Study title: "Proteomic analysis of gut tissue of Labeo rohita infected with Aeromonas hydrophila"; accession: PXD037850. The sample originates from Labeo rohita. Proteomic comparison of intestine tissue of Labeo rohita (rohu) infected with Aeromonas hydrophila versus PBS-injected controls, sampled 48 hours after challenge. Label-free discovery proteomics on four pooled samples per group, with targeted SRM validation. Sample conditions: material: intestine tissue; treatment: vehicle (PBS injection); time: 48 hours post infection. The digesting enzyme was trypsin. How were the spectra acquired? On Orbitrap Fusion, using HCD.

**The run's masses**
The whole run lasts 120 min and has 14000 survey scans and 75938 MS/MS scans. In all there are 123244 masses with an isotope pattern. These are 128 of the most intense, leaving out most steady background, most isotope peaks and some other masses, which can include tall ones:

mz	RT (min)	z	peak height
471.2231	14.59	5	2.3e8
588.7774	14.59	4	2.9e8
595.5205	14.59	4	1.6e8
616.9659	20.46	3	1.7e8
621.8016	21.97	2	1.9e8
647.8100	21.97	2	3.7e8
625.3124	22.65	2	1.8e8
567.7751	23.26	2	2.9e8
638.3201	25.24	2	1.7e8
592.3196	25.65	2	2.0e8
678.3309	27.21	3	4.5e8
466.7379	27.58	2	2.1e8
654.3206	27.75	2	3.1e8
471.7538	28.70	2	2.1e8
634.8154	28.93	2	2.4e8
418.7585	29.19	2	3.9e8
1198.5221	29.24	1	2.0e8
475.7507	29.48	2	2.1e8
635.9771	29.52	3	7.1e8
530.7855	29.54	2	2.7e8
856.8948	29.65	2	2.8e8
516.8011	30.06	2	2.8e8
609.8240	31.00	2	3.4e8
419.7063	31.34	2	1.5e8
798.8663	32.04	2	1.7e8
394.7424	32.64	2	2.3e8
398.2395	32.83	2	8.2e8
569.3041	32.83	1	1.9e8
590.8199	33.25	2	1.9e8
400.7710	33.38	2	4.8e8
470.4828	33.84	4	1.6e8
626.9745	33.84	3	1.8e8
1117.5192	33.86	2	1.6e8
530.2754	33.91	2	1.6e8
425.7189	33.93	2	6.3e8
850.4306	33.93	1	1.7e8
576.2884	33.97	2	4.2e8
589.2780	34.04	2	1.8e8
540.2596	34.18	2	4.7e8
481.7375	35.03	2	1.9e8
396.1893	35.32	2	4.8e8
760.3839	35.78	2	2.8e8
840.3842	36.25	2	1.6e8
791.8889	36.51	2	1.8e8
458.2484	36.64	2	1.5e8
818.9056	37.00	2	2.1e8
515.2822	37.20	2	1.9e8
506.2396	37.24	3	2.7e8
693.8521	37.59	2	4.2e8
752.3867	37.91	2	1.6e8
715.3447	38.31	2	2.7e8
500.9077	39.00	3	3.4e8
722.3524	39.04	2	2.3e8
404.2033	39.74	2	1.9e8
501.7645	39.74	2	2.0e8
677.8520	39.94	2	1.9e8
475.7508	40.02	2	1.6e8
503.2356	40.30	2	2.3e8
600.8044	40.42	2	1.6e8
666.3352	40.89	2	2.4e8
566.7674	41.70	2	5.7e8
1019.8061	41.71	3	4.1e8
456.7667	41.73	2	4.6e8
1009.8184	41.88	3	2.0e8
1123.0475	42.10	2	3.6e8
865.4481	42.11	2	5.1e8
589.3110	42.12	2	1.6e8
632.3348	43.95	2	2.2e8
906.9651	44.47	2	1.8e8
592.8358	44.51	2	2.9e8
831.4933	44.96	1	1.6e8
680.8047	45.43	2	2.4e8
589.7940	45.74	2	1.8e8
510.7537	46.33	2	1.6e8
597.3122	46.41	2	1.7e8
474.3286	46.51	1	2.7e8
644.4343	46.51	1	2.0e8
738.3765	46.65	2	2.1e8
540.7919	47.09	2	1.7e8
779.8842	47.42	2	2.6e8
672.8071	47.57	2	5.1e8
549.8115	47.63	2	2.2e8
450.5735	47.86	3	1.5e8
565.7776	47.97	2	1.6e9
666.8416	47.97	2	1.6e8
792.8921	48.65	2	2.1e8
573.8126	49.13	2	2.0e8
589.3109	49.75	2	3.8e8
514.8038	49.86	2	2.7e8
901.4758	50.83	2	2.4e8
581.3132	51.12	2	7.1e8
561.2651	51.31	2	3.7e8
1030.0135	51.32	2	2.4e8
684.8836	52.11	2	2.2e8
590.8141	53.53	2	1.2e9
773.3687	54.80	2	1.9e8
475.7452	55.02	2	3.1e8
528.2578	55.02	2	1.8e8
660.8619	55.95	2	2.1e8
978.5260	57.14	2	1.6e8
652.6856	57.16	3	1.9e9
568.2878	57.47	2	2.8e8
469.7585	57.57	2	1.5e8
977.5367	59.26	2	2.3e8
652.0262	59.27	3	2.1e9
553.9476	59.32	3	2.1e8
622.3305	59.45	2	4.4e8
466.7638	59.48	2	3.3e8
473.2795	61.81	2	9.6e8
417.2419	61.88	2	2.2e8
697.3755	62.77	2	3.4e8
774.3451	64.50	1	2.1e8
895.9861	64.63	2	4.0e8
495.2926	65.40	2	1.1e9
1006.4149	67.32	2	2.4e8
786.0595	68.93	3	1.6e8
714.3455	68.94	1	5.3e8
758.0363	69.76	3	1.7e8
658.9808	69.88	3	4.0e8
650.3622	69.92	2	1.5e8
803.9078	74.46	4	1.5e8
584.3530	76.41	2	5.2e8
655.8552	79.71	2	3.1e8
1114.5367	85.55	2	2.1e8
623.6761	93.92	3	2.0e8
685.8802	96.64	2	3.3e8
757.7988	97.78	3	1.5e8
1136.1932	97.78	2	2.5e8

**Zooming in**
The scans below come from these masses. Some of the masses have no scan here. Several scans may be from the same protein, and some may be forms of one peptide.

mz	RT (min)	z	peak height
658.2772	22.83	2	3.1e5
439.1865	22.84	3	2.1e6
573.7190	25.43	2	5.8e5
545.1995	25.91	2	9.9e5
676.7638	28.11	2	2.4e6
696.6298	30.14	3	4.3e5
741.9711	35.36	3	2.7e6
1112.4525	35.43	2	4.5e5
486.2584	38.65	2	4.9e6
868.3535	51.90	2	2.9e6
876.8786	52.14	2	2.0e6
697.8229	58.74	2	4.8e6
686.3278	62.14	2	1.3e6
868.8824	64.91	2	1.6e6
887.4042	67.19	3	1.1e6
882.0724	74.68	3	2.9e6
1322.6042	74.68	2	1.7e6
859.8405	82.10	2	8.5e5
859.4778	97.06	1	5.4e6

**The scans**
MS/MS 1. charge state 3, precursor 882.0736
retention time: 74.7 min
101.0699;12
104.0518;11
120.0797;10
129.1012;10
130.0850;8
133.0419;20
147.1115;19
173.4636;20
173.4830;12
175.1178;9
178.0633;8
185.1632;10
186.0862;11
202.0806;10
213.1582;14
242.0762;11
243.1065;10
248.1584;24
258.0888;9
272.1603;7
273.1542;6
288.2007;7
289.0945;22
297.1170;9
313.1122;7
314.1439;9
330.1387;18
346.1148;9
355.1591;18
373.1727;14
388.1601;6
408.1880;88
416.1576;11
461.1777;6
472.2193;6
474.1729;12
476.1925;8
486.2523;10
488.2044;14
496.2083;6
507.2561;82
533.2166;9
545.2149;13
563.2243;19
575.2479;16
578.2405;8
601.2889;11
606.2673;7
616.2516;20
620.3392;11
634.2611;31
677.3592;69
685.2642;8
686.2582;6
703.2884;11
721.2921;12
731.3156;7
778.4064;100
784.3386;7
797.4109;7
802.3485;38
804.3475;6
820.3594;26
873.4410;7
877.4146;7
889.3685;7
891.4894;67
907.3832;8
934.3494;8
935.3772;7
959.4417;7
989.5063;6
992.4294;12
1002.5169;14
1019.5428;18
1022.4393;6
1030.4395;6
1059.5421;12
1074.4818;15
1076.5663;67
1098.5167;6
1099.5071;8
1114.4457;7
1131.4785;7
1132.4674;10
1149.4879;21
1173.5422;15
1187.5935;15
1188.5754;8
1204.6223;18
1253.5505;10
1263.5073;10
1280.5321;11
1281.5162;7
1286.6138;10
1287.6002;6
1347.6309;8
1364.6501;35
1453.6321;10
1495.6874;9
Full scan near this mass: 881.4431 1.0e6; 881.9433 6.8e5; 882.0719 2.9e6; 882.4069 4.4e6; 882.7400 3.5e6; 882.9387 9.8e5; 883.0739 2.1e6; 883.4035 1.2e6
What each peak is: 101.0699 = imm. Q, 104.0518 = imm. M, 120.0797 = imm. F, 129.1012 = y1-H2O, 130.0850 = y1-NH3, 133.0419 = imm. C(cam), 147.1115 = y1, 185.1632 = internal-IV-CO, 186.0862 = internal-QG, 202.0806 = internal-SN, 213.1582 = internal-IV, 243.1065 = internal-NQ, 248.1584 = y2, 258.0888 = internal-PC(+57.02), 272.1603 = internal-LTG, 289.0945 = internal-C(+57.02)Q, 314.1439 = internal-QGQ, 330.1387 = internal-SNQ, 346.1148 = internal-C(+57.02)QG, 388.1601 = a4, 408.1880 = y3, 416.1576 = b4, 461.1777 = internal-SNQM, 474.1729 = internal-C(+57.02)QGQ, 476.1925 = internal-PC(+57.02)FA, 507.2561 = y4, 545.2149 = b5-H2O, 563.2243 = b5, 606.2673 = a6, 616.2516 = b6-H2O, 620.3392 = y5, 634.2611 = b6, 677.3592 = y6, 703.2884 = b7-H2O, 721.2921 = b7, 778.4064 = y7, 802.3485 = b8-H2O, 820.3594 = b8, 891.4894 = y8, 907.3832 = b9, 1002.5169 = y9-NH3, 1019.5428 = y9, 1059.5421 = y10-NH3, 1076.5663 = y10, 1131.4785 = b11-H2O, 1132.4674 = b11-NH3, 1149.4879 = b11, 1187.5935 = y11-NH3, 1204.6223 = y11, 1263.5073 = b12-NH3, 1280.5321 = b12, 1347.6309 = y12-NH3, 1364.6501 = y12, 1495.6874 = y13
Putative peptide: TGPC(+57.02)FASVSNQMC(+57.02)QGQLTGIVC(+57.02)TK [firm]
From: Fibrillin-1 (ROHU_027527, A0A498M6Z5)

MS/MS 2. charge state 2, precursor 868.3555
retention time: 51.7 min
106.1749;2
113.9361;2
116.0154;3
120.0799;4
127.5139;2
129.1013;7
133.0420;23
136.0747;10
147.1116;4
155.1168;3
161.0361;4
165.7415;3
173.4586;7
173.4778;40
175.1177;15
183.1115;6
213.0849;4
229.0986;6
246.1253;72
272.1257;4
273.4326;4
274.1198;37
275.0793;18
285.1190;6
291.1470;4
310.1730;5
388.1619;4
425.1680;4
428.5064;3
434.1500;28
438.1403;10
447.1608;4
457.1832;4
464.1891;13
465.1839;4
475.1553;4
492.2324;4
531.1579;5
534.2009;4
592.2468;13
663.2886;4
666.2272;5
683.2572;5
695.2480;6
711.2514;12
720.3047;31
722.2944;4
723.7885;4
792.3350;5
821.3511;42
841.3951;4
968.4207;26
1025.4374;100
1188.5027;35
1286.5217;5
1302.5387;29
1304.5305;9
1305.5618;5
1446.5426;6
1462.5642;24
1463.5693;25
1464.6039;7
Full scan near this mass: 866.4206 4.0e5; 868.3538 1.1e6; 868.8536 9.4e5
What each peak is: 120.0799 = imm. F, 133.0420 = a1, 136.0747 = imm. Y, 175.1177 = y1, 246.1253 = a2, 274.1198 = b2, 275.0793 = internal-C(+57.02)N, 388.1619 = internal-LC(+57.02)N, 434.1500 = b3, 438.1403 = internal-C(+57.02)NY, 447.1608 = y3-NH3, 464.1891 = y3, 592.2468 = y4, 663.2886 = y5, 683.2572 = a5, 711.2514 = b5, 720.3047 = y6, 821.3511 = y7, 968.4207 = y8, 1025.4374 = y9, 1188.5027 = y10, 1302.5387 = y11, 1462.5642 = y12, 1463.5693 = y12 13C
Putative peptide: C(+57.02)LC(+57.02)NYGFTGAQC(+57.02)ER [firm]
From: Fibrillin-1 (ROHU_027527, A0A498M6Z5)

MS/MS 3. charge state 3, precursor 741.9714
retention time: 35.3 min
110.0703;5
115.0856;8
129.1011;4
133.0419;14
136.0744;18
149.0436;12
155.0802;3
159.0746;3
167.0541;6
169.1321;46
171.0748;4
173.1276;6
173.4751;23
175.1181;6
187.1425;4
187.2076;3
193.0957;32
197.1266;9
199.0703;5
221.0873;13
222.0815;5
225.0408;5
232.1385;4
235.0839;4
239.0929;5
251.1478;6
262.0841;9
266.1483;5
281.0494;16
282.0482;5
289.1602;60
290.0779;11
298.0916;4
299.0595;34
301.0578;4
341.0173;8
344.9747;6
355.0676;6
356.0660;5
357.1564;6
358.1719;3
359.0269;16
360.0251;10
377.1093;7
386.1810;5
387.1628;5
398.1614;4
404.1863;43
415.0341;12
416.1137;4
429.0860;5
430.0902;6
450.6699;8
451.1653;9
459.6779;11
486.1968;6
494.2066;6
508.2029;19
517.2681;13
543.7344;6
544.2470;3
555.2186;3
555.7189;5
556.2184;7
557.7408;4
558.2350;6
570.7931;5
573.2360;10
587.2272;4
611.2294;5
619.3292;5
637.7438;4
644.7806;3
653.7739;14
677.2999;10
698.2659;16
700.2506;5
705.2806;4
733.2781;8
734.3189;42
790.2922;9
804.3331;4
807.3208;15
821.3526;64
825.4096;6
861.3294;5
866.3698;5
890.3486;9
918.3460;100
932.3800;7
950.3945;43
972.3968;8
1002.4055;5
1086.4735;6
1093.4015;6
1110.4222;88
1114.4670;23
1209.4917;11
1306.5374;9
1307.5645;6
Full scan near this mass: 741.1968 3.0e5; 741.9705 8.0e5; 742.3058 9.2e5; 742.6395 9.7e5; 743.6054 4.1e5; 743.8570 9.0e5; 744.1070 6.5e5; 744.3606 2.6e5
What each peak is: 110.0703 = imm. H, 133.0419 = imm. C(cam), 136.0744 = imm. Y, 169.1321 = internal-PV-CO, 175.1181 = y1, 193.0957 = a2, 197.1266 = internal-PV, 221.0873 = b2, 232.1385 = y2, 262.0841 = internal-C(+57.02)E-CO, 289.1602 = y3, 290.0779 = internal-C(+57.02)E, 357.1564 = internal-PVC(+57.02), 377.1093 = internal-C(+57.02)ES, 387.1628 = y4-NH3, 404.1863 = y4, 450.6699 = b9-H2O++, 451.1653 = b9-NH3++, 459.6779 = b9++, 486.1968 = internal-PVC(+57.02)E, 508.2029 = b10++, 517.2681 = y5, 555.7189 = y10++, 557.7408 = b11++, 573.2360 = b6, 637.7438 = b12++, 653.7739 = y12++, 677.2999 = y6, 734.3189 = y7, 790.2922 = b8, 804.3331 = y8-NH3, 821.3526 = y8, 890.3486 = a9, 918.3460 = b9, 932.3800 = y9-H2O, 950.3945 = y9, 1002.4055 = y19++, 1086.4735 = a11, 1093.4015 = y10-NH3, 1110.4222 = y10, 1114.4670 = b11, 1209.4917 = y11, 1306.5374 = y12
Putative peptide: GYSGAHC(+57.02)GQPVC(+57.02)ESGC(+57.02)LN(+0.98)GGR [firm]
From: Fibrillin-1 (ROHU_027527, A0A498M6Z5)

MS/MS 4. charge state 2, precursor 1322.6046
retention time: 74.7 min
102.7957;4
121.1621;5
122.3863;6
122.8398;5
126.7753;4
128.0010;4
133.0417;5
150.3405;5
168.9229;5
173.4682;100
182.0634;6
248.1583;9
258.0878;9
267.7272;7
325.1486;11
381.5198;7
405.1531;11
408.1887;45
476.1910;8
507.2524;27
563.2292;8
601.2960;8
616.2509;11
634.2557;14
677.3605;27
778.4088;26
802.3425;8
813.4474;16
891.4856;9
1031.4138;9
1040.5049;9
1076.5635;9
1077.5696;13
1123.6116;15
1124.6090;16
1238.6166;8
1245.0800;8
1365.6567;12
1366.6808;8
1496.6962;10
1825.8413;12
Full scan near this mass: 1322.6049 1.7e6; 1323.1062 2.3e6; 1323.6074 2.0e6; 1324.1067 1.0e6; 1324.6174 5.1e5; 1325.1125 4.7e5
The same neutral mass as scan 1, at another charge and at about the same time. Shared peaks include that scan's b6, y2, y3, y4, y6, y7, y8 and y10.
What each peak is: 133.0417 = imm. C(cam), 248.1583 = y2, 405.1531 = internal-PC(+57.02)F, 408.1887 = y3, 476.1910 = internal-PC(+57.02)FA, 507.2524 = y4, 563.2292 = b5, 616.2509 = b6-H2O, 634.2557 = b6, 677.3605 = y6, 778.4088 = y7, 802.3425 = b8-H2O, 891.4856 = y8, 1076.5635 = y10
Putative peptide: TGPC(+57.02)FASVSNQMC(+57.02)QGQLTGIVC(+57.02)TK [good]
From: Fibrillin-1 (ROHU_027527, A0A498M6Z5)

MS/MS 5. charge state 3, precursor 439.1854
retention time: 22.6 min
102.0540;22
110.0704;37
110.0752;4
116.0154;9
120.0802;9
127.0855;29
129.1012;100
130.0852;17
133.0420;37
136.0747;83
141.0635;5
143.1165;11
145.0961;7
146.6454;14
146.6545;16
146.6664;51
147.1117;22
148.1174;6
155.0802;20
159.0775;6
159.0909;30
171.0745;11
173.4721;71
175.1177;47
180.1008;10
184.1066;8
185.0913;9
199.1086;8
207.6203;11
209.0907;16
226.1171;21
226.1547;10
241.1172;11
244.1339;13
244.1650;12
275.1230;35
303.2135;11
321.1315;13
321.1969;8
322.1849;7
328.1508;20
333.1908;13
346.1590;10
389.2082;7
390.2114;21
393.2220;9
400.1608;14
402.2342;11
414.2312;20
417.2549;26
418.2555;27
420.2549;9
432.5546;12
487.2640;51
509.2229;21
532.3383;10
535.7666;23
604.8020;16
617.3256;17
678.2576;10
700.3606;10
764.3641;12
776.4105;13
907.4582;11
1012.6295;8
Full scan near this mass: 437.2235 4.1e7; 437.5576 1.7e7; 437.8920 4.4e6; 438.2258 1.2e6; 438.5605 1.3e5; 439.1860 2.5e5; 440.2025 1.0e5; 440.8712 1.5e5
What each peak is: 110.0704 = imm. H, 129.1012 = y1-H2O, 130.0852 = y1-NH3, 133.0420 = imm. C(cam), 136.0747 = imm. Y, 147.1117 = y1, 159.0909 = imm. W, 244.1339 = y4++, 275.1230 = b2, 328.1508 = b3-H2O, 333.1908 = y2, 346.1590 = b3, 390.2114 = y3, 487.2640 = y4, 509.2229 = b4
Putative peptide: HHAYC(+57.02)C(+57.02)PGWK [firm]
From: Fibrillin-1 (ROHU_027527, A0A498M6Z5)

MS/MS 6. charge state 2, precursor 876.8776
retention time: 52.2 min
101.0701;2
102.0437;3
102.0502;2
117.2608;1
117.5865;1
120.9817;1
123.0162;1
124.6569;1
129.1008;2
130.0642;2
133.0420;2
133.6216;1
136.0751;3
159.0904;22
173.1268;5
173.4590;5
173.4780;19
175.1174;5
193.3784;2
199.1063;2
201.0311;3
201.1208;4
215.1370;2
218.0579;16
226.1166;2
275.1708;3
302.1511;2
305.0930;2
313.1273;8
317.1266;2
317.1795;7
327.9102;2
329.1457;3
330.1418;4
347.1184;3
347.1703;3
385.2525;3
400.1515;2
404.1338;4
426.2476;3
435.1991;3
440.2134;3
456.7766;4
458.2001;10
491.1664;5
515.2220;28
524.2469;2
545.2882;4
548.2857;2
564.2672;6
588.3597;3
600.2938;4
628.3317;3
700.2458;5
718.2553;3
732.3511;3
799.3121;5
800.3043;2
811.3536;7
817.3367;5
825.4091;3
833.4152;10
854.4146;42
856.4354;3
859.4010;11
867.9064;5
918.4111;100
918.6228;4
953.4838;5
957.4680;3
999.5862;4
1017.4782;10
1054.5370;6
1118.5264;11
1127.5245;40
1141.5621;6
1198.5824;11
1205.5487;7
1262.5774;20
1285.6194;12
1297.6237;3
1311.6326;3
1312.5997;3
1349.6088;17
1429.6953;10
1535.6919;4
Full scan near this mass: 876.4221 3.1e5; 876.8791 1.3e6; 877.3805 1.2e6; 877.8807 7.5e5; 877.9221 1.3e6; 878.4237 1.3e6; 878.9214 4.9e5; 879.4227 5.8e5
What each peak is: 133.0420 = imm. C(cam), 159.0904 = imm. W, 175.1174 = y1, 218.0579 = b2, 385.2525 = y3, 404.1338 = b3, 491.1664 = b4, 545.2882 = y4, 718.2553 = b7-H2O, 854.4146 = y7-CH4SO, 918.4111 = y7, 953.4838 = y8-CH4SO, 1017.4782 = y8, 1118.5264 = y9, 1141.5621 = y10-CH4SO, 1198.5824 = y11-CH4SO, 1205.5487 = y10, 1262.5774 = y11, 1285.6194 = y12-CH4SO, 1349.6088 = y12, 1535.6919 = y13
Putative peptide: GC(+57.02)WSGSTVPEM(+15.99)C(+57.02)PIR [firm]
From: Fibrillin-1 (ROHU_027527, A0A498M6Z5)

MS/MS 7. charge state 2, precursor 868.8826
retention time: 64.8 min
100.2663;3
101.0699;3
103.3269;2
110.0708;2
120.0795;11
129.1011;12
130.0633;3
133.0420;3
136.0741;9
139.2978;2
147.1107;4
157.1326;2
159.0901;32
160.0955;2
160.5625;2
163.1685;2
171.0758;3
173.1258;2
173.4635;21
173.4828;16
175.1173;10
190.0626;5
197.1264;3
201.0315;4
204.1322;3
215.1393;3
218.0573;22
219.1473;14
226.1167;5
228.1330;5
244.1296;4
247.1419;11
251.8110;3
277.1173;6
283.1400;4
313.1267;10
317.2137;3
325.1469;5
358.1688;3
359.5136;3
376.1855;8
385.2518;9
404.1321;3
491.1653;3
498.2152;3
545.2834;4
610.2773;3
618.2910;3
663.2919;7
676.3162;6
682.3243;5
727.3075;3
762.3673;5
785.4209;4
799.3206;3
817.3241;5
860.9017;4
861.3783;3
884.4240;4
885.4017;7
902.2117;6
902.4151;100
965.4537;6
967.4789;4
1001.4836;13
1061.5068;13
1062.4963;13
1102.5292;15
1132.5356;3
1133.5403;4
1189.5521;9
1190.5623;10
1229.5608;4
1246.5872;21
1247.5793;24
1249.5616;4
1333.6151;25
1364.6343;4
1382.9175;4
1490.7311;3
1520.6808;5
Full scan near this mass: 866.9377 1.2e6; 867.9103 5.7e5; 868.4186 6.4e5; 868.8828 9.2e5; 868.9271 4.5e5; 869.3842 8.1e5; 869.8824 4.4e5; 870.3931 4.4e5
Against scan 6, the neutral mass is about 15.99 Da lighter. Recurring here: that scan's b2, b3, b4, y1, y3 and y4. Moved by the same mass: that scan's y7 to 902.4151, y8 to 1001.4836, y9 to 1102.5292, y10 to 1189.5521, y11 to 1246.5872.
What each peak is: 133.0420 = imm. C(cam), 159.0901 = imm. W, 160.0955 = imm. W 13C, 175.1173 = y1, 190.0626 = a2, 197.1264 = internal-VP, 218.0573 = b2, 385.2518 = y3, 404.1321 = b3, 491.1653 = b4, 545.2834 = y4, 676.3162 = y5, 817.3241 = b8-H2O, 902.4151 = y7, 1001.4836 = y8, 1102.5292 = y9, 1189.5521 = y10, 1190.5623 = y10 13C, 1229.5608 = y11-NH3, 1246.5872 = y11, 1333.6151 = y12
Putative peptide: GC(+57.02)WSGSTVPEMC(+57.02)PIR [firm]
From: Fibrillin-1 (ROHU_027527, A0A498M6Z5)

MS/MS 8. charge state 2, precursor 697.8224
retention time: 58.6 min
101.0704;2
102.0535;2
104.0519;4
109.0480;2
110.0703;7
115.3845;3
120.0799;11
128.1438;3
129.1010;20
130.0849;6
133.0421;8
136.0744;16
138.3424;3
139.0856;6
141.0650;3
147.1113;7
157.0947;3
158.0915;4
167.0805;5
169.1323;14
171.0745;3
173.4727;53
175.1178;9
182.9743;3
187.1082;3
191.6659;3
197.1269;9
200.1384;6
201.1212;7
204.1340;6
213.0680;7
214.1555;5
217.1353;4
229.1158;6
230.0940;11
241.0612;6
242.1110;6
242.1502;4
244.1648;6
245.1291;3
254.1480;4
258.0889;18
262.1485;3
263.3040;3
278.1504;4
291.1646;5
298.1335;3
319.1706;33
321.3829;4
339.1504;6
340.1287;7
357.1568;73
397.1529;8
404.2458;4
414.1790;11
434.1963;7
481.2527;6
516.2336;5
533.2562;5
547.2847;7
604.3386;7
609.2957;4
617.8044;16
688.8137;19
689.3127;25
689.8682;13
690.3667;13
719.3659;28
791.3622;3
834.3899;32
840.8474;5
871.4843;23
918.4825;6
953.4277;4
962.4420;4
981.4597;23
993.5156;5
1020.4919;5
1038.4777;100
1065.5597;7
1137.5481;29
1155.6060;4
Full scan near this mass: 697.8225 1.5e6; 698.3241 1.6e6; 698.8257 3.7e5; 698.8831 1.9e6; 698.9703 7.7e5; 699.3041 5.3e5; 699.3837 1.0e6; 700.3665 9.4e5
What each peak is: 120.0799 = imm. F, 129.1010 = internal-VG-CO, 133.0421 = a1, 157.0947 = internal-VG, 158.0915 = y1-NH3, 169.1323 = internal-PV-CO, 175.1178 = y1, 197.1269 = internal-PV, 201.1212 = internal-LD-CO, 229.1158 = internal-LD, 230.0940 = a2, 254.1480 = internal-PVG, 258.0889 = b2, 262.1485 = y2, 319.1706 = y3, 339.1504 = b3-H2O, 357.1568 = b3, 414.1790 = b4, 434.1963 = y4, 547.2847 = y5, 609.2957 = y12-NH3++, 617.8044 = y12++, 688.8137 = precursor-H2O++, 689.3127 = precursor-H2O++ 13C, 719.3659 = y7, 834.3899 = y8, 981.4597 = y9, 1038.4777 = y10, 1137.5481 = y11
Putative peptide: C(+57.02)PVGFDTALDGSR [firm]
From: Fibrillin-1 (ROHU_027527, A0A498M6Z5)

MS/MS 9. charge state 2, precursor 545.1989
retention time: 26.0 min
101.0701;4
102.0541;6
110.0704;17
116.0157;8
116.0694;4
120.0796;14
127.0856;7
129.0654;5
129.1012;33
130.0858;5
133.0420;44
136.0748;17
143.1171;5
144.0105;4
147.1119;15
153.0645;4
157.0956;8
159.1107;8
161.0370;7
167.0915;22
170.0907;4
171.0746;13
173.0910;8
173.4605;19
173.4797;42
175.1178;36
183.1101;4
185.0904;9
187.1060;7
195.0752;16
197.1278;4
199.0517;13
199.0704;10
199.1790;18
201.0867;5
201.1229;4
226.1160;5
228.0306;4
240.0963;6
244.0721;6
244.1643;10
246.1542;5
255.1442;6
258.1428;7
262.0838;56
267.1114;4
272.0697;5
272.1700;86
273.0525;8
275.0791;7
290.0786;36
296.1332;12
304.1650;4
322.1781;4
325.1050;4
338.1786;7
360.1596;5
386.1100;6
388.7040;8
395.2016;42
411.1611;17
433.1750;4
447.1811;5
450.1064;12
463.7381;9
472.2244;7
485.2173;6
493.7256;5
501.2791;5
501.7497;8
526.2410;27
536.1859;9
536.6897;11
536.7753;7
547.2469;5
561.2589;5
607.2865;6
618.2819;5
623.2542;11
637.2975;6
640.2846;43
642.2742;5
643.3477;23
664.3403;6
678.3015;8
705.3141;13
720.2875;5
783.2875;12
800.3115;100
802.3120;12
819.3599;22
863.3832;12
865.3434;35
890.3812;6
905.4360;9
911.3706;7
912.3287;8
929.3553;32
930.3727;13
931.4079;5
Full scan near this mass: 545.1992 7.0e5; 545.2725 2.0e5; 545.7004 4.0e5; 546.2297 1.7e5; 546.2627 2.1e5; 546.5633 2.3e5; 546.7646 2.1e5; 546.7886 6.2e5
What each peak is: 102.0541 = imm. E, 133.0420 = a1, 136.0748 = imm. Y, 175.1178 = y1, 262.0838 = a2, 272.0697 = b2-H2O, 290.0786 = b2, 338.1786 = y2, 395.2016 = y3, 450.1064 = b3, 526.2410 = y4, 536.1859 = precursor-H2O++, 536.6897 = precursor-H2O++ 13C, 623.2542 = y5-NH3, 640.2846 = y5, 783.2875 = y6-NH3, 800.3115 = y6, 912.3287 = y7-NH3, 929.3553 = y7
Putative peptide: C(+57.02)EC(+57.02)NMGYR [firm]
From: Fibrillin-1 (ROHU_027527, A0A498M6Z5)

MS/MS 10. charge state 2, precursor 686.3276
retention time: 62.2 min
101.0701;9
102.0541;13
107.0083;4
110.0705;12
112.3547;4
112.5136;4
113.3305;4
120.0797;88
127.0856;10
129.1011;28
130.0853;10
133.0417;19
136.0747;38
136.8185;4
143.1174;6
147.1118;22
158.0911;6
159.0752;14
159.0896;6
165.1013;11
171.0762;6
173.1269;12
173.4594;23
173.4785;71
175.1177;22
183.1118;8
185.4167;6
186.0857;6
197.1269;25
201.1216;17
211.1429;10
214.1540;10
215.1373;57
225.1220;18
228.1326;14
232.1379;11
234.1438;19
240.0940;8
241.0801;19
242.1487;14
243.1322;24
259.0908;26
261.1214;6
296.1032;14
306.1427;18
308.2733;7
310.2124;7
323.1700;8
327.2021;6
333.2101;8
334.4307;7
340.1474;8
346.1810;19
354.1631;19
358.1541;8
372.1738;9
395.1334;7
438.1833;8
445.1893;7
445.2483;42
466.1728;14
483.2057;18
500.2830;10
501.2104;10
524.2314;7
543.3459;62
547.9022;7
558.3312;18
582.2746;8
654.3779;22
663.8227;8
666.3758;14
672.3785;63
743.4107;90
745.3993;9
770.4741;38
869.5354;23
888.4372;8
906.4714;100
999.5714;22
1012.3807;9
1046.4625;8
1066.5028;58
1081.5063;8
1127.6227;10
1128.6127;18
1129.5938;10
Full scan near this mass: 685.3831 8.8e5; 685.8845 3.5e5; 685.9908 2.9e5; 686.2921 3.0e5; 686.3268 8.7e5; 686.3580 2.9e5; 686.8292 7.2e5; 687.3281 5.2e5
What each peak is: 120.0797 = imm. F, 133.0417 = imm. C(cam), 136.0747 = imm. Y, 158.0911 = y1-NH3, 159.0752 = b2, 175.1177 = y1, 232.1379 = y2, 306.1427 = b3, 327.2021 = internal-NIV, 346.1810 = y3, 395.1334 = internal-C(+57.02)YA, 445.2483 = y4, 466.1728 = b4, 558.3312 = y5, 672.3785 = y6, 743.4107 = y7, 906.4714 = y8, 1066.5028 = y9
Putative peptide: TGFC(+57.02)YANIVNGR [firm]
From: Fibrillin-1 (ROHU_027527, A0A498M6Z5)
Apparently also in the isolation window: ELEEVVQPIVSK [z=2] - 147.1118 = y1, 234.1438 = y2, 243.1322 = b2, 333.2101 = y3, 372.1738 = b3, 543.3459 = y5, 770.4741 = y7, 869.5354 = y8, 1127.6227 = y10

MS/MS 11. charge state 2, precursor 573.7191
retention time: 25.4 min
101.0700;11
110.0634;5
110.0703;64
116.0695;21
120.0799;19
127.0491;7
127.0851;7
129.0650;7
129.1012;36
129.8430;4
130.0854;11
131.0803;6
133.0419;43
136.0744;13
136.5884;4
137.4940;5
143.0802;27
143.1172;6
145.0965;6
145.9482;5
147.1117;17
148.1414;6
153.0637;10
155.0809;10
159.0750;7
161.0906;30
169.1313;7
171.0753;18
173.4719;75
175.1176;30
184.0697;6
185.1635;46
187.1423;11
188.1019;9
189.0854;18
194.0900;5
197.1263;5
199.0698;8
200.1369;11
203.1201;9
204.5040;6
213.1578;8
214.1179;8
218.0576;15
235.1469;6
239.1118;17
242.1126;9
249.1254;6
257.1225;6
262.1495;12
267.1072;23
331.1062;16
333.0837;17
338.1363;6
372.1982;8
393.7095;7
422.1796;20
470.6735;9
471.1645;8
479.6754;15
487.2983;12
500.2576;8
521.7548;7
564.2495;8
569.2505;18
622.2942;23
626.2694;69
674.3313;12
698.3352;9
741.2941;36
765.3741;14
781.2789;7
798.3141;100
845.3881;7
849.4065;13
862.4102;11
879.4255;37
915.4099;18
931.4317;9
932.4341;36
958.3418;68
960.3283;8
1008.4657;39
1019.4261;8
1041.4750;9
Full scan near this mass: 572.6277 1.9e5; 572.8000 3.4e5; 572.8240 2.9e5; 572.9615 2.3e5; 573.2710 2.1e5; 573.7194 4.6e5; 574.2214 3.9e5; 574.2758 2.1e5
What each peak is: 120.0799 = imm. F, 133.0419 = imm. C(cam), 161.0906 = a2, 171.0753 = b2-H2O, 175.1176 = y1, 189.0854 = b2, 262.1495 = y2, 331.1062 = b3-H2O, 333.0837 = internal-C(+57.02)GD, 422.1796 = y3, 470.6735 = y8-H2O++, 471.1645 = y8-NH3++, 479.6754 = y8++, 569.2505 = y4, 626.2694 = y5, 741.2941 = y6, 798.3141 = y7, 958.3418 = y8
Putative peptide: STC(+57.02)GDGFC(+57.02)SR [firm]
From: Fibrillin-1 (ROHU_027527, A0A498M6Z5)

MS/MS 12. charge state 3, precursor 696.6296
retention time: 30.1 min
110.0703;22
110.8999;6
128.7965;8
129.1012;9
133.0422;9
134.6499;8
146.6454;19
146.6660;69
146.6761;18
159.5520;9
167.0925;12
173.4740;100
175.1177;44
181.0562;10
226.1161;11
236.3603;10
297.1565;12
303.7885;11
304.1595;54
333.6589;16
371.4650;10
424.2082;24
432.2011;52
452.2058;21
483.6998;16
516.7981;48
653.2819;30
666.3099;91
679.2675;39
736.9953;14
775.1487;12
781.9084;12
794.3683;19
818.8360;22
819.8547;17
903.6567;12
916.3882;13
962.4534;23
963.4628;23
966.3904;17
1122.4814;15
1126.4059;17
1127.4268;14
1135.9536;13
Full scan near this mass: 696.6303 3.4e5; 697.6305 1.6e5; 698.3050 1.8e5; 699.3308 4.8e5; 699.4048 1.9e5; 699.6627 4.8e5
What each peak is: 110.0703 = imm. H, 133.0422 = imm. C(cam), 175.1177 = y1, 297.1565 = internal-PAQ, 333.6589 = y5++, 424.2082 = a4, 432.2011 = y3, 452.2058 = b4, 483.6998 = b8++, 666.3099 = y5, 794.3683 = y6, 818.8360 = y13++, 962.4534 = y8, 963.4628 = y8 13C, 966.3904 = b8, 1122.4814 = y9, 1126.4059 = b9
Putative peptide: AWGHPC(+57.02)EQC(+57.02)PAQPHPC(+57.02)R [good]
From: Fibrillin-1 (ROHU_027527, A0A498M6Z5)

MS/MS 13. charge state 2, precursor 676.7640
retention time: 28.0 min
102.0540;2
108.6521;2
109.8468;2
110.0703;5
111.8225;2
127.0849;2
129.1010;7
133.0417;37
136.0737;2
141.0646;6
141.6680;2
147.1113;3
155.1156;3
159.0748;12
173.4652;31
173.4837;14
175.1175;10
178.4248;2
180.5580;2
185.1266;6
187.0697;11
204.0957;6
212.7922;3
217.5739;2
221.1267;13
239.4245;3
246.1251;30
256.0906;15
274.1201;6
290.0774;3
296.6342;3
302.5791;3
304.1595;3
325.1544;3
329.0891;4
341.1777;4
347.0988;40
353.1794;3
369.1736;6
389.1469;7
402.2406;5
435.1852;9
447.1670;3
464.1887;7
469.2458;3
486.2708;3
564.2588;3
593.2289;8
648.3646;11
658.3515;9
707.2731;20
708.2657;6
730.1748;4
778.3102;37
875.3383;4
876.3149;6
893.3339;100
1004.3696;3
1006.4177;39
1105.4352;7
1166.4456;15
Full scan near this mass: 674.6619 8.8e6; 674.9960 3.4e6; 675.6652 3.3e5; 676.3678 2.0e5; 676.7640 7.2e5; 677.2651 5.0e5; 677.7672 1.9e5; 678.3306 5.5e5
What each peak is: 102.0540 = imm. E, 133.0417 = imm. C(cam), 159.0748 = a2, 175.1175 = y1, 187.0697 = b2, 246.1251 = internal-C(+57.02)I-CO, 274.1201 = internal-C(+57.02)I, 290.0774 = internal-EC(+57.02), 304.1595 = y2, 329.0891 = b3-H2O, 347.0988 = b3, 389.1469 = internal-C(+57.02)ID, 447.1670 = y7++, 464.1887 = y3, 593.2289 = y4, 707.2731 = y5, 778.3102 = y6, 876.3149 = y7-NH3, 893.3339 = y7, 1006.4177 = y8, 1166.4456 = y9
Putative peptide: GEC(+57.02)IDANEC(+57.02)ER [firm]
From: Fibrillin-1 (ROHU_027527, A0A498M6Z5)

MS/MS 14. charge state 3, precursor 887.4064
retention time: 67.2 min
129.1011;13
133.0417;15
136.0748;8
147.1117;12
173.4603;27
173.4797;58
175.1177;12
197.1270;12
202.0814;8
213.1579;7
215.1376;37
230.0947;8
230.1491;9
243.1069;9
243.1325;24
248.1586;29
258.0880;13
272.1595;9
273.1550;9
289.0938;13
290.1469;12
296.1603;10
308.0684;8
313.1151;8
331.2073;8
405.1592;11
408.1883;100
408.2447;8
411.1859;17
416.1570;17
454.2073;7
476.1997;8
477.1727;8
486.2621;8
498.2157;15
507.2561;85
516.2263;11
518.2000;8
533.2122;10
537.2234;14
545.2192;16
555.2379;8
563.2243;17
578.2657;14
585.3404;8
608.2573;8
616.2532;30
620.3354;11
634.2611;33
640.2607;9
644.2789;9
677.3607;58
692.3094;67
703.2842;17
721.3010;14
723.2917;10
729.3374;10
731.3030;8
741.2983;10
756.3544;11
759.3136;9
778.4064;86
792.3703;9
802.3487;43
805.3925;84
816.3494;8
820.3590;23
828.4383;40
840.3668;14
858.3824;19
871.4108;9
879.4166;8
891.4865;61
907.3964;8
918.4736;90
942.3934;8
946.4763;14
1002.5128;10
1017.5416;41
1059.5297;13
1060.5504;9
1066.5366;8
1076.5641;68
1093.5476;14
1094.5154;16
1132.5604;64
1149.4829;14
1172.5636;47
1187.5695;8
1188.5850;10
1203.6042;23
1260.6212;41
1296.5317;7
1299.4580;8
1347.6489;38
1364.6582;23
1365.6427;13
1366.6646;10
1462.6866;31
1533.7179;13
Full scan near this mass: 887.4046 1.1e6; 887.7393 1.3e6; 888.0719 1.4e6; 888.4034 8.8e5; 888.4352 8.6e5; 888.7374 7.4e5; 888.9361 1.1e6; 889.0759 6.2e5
Against scan 1, the neutral mass is about 16.00 Da heavier. Shared peaks include scan 1's y3, y4, y5, y6, y7, y8, y10 and y12. Moved by the same mass: that scan's b12 to 1296.5317.
What each peak is: 129.1011 = y1-H2O, 133.0417 = imm. C(cam), 147.1117 = y1, 197.1270 = internal-LT-H2O, 202.0814 = internal-SN, 213.1579 = internal-IV, 215.1376 = internal-LT, 230.0947 = internal-PC(+57.02)-CO, 230.1491 = y2-H2O, 243.1069 = internal-NQ, 248.1586 = y2, 258.0880 = internal-PC(+57.02), 272.1595 = internal-LTG, 289.0938 = internal-C(+57.02)Q, 308.0684 = internal-M(+15.99)C(+57.02), 405.1592 = internal-PC(+57.02)F, 408.1883 = y3, 416.1570 = b4, 477.1727 = internal-SNQM(+15.99), 507.2561 = y4, 545.2192 = b5-H2O, 563.2243 = b5, 616.2532 = b6-H2O, 620.3354 = y5, 634.2611 = b6, 677.3607 = y6, 703.2842 = b7-H2O, 756.3544 = y13++, 778.4064 = y7, 792.3703 = a8, 802.3487 = b8-H2O, 820.3590 = b8, 891.4865 = y8, 907.3964 = b9, 1002.5128 = y9-NH3, 1076.5641 = y10, 1149.4829 = b11, 1296.5317 = b12, 1364.6582 = y12
Putative peptide: TGPC(+57.02)FASVSNQM(+15.99)C(+57.02)QGQLTGIVC(+57.02)TK [firm]
From: Fibrillin-1 (ROHU_027527, A0A498M6Z5)

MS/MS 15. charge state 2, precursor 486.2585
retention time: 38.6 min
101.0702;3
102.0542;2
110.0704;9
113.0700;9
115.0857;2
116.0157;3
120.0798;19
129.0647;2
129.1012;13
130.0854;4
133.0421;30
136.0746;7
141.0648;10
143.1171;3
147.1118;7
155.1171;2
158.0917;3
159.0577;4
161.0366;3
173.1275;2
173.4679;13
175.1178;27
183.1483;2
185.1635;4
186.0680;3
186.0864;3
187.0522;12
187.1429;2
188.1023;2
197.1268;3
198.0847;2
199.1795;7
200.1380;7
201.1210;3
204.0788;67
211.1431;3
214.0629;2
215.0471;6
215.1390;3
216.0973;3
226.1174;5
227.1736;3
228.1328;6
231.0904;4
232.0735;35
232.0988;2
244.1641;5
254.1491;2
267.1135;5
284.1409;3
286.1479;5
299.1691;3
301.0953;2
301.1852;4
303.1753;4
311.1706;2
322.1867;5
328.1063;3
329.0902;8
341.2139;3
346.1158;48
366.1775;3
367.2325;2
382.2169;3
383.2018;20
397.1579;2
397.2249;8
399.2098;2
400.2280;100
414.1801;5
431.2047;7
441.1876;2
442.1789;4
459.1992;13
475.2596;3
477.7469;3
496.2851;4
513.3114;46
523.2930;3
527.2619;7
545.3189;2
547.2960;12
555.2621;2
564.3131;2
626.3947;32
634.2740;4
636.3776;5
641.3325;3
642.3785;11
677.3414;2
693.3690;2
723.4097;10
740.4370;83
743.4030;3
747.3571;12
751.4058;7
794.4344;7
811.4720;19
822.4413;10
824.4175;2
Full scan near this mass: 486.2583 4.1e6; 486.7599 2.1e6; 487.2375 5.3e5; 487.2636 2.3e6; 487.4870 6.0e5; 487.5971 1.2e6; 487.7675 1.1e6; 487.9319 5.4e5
What each peak is: 101.0702 = imm. Q, 133.0421 = a1, 158.0917 = y1-NH3, 175.1178 = y1, 183.1483 = internal-LP-CO, 186.0864 = internal-AN, 199.1795 = internal-LL-CO, 200.1380 = internal-NL-CO, 204.0788 = a2, 211.1431 = internal-LP, 214.0629 = b2-H2O, 226.1174 = internal-PQ, 227.1736 = internal-LL, 228.1328 = internal-NL, 232.0735 = b2, 286.1479 = y2-NH3, 299.1691 = internal-ANL, 303.1753 = y2, 328.1063 = b3-H2O, 329.0902 = b3-NH3, 341.2139 = internal-NLL, 346.1158 = b3, 382.2169 = y3-H2O, 383.2018 = y3-NH3, 400.2280 = y3, 431.2047 = a4, 441.1876 = b4-H2O, 459.1992 = b4, 477.7469 = precursor-NH3++, 496.2851 = y4-NH3, 513.3114 = y4, 626.3947 = y5, 723.4097 = y6-NH3, 740.4370 = y6, 811.4720 = y7
Putative peptide: C(+57.02)ANLLPQR [firm]
From: Fibrillin-1 (ROHU_027527, A0A498M6Z5)

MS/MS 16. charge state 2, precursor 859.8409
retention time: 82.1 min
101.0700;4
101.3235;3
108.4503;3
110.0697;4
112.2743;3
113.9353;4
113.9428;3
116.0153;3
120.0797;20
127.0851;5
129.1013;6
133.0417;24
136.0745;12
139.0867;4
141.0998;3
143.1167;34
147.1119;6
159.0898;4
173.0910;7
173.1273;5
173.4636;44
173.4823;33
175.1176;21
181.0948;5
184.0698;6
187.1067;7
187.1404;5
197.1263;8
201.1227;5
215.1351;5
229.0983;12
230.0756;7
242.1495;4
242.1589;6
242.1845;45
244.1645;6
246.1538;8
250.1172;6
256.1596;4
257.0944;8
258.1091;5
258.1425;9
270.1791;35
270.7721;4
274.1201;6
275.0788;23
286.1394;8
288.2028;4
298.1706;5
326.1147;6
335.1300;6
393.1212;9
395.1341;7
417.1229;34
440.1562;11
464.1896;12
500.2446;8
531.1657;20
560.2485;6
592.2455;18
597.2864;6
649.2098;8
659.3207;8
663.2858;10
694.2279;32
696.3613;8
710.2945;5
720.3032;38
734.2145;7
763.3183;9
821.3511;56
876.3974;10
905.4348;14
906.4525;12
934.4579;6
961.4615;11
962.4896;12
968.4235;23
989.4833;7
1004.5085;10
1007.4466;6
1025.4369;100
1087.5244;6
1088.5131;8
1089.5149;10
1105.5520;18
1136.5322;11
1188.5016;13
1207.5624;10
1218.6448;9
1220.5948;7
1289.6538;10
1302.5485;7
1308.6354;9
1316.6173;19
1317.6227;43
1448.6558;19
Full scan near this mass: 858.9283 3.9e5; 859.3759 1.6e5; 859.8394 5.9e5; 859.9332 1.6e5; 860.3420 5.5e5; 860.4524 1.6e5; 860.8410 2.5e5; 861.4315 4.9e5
Relative to scan 2, this peptide measures about 17.03 Da lighter. The peaks in common include that scan's y4, y5, y6, y7, y8, y9, y10 and y11. Shifted by that mass: that scan's b2 to 257.0944, b3 to 417.1229, b5 to 694.2279.
What each peak is: 101.0700 = imm. Q, 116.0153 = a1, 120.0797 = imm. F, 133.0417 = imm. C(cam), 136.0745 = imm. Y, 175.1176 = y1, 229.0983 = a2, 257.0944 = b2, 335.1300 = internal-NYG, 417.1229 = b3, 464.1896 = y3, 531.1657 = b4, 592.2455 = y4, 663.2858 = y5, 694.2279 = b5, 720.3032 = y6, 734.2145 = b6-NH3, 821.3511 = y7, 968.4235 = y8, 1025.4369 = y9, 1188.5016 = y10, 1302.5485 = y11
Putative peptide: C(+39.99)LC(+57.02)NYGFTGAQC(+57.02)ER [fair]
From: Fibrillin-1 (ROHU_027527, A0A498M6Z5), if the peptide is right

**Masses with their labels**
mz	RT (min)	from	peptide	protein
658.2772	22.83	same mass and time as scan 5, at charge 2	HHAYC(+57.02)C(+57.02)PGWK	Fibrillin-1 (A0A498M6Z5)
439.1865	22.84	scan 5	HHAYC(+57.02)C(+57.02)PGWK	Fibrillin-1 (A0A498M6Z5)
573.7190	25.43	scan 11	STC(+57.02)GDGFC(+57.02)SR	Fibrillin-1 (A0A498M6Z5)
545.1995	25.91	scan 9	C(+57.02)EC(+57.02)NMGYR	Fibrillin-1 (A0A498M6Z5)
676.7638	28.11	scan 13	GEC(+57.02)IDANEC(+57.02)ER	Fibrillin-1 (A0A498M6Z5)
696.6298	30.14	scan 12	AWGHPC(+57.02)EQC(+57.02)PAQPHPC(+57.02)R	Fibrillin-1 (A0A498M6Z5)
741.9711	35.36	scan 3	GYSGAHC(+57.02)GQPVC(+57.02)ESGC(+57.02)LN(+0.98)GGR	Fibrillin-1 (A0A498M6Z5)
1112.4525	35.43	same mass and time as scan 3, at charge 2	GYSGAHC(+57.02)GQPVC(+57.02)ESGC(+57.02)LN(+0.98)GGR	Fibrillin-1 (A0A498M6Z5)
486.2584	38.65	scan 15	C(+57.02)ANLLPQR	Fibrillin-1 (A0A498M6Z5)
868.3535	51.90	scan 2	C(+57.02)LC(+57.02)NYGFTGAQC(+57.02)ER	Fibrillin-1 (A0A498M6Z5)
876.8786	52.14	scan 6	GC(+57.02)WSGSTVPEM(+15.99)C(+57.02)PIR	Fibrillin-1 (A0A498M6Z5)
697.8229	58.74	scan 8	C(+57.02)PVGFDTALDGSR	Fibrillin-1 (A0A498M6Z5)
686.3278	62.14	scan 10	TGFC(+57.02)YANIVNGR	Fibrillin-1 (A0A498M6Z5)
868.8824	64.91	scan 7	GC(+57.02)WSGSTVPEMC(+57.02)PIR	Fibrillin-1 (A0A498M6Z5)
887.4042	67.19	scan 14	TGPC(+57.02)FASVSNQM(+15.99)C(+57.02)QGQLTGIVC(+57.02)TK	Fibrillin-1 (A0A498M6Z5)
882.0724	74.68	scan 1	TGPC(+57.02)FASVSNQMC(+57.02)QGQLTGIVC(+57.02)TK	Fibrillin-1 (A0A498M6Z5)
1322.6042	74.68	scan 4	TGPC(+57.02)FASVSNQMC(+57.02)QGQLTGIVC(+57.02)TK	Fibrillin-1 (A0A498M6Z5)
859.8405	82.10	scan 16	C(+39.99)LC(+57.02)NYGFTGAQC(+57.02)ER (uncertain)	Fibrillin-1 (A0A498M6Z5), if the peptide is right
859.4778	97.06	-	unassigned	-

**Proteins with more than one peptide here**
- Scans 1, 2, 3, 4, 5, 6, 7, 8, 9, 10, 11, 12, 13, 14 and 15: 12 peptides of Fibrillin-1 (ROHU_027527, A0A498M6Z5). These scans cover residues 187-196, 211-220, 263-283, 290-303, 307-330, 340-356, 397-409, 415-434, 446-460, 494-501 and 506-516 of its 2589 residues. Scan 16 may belong here too.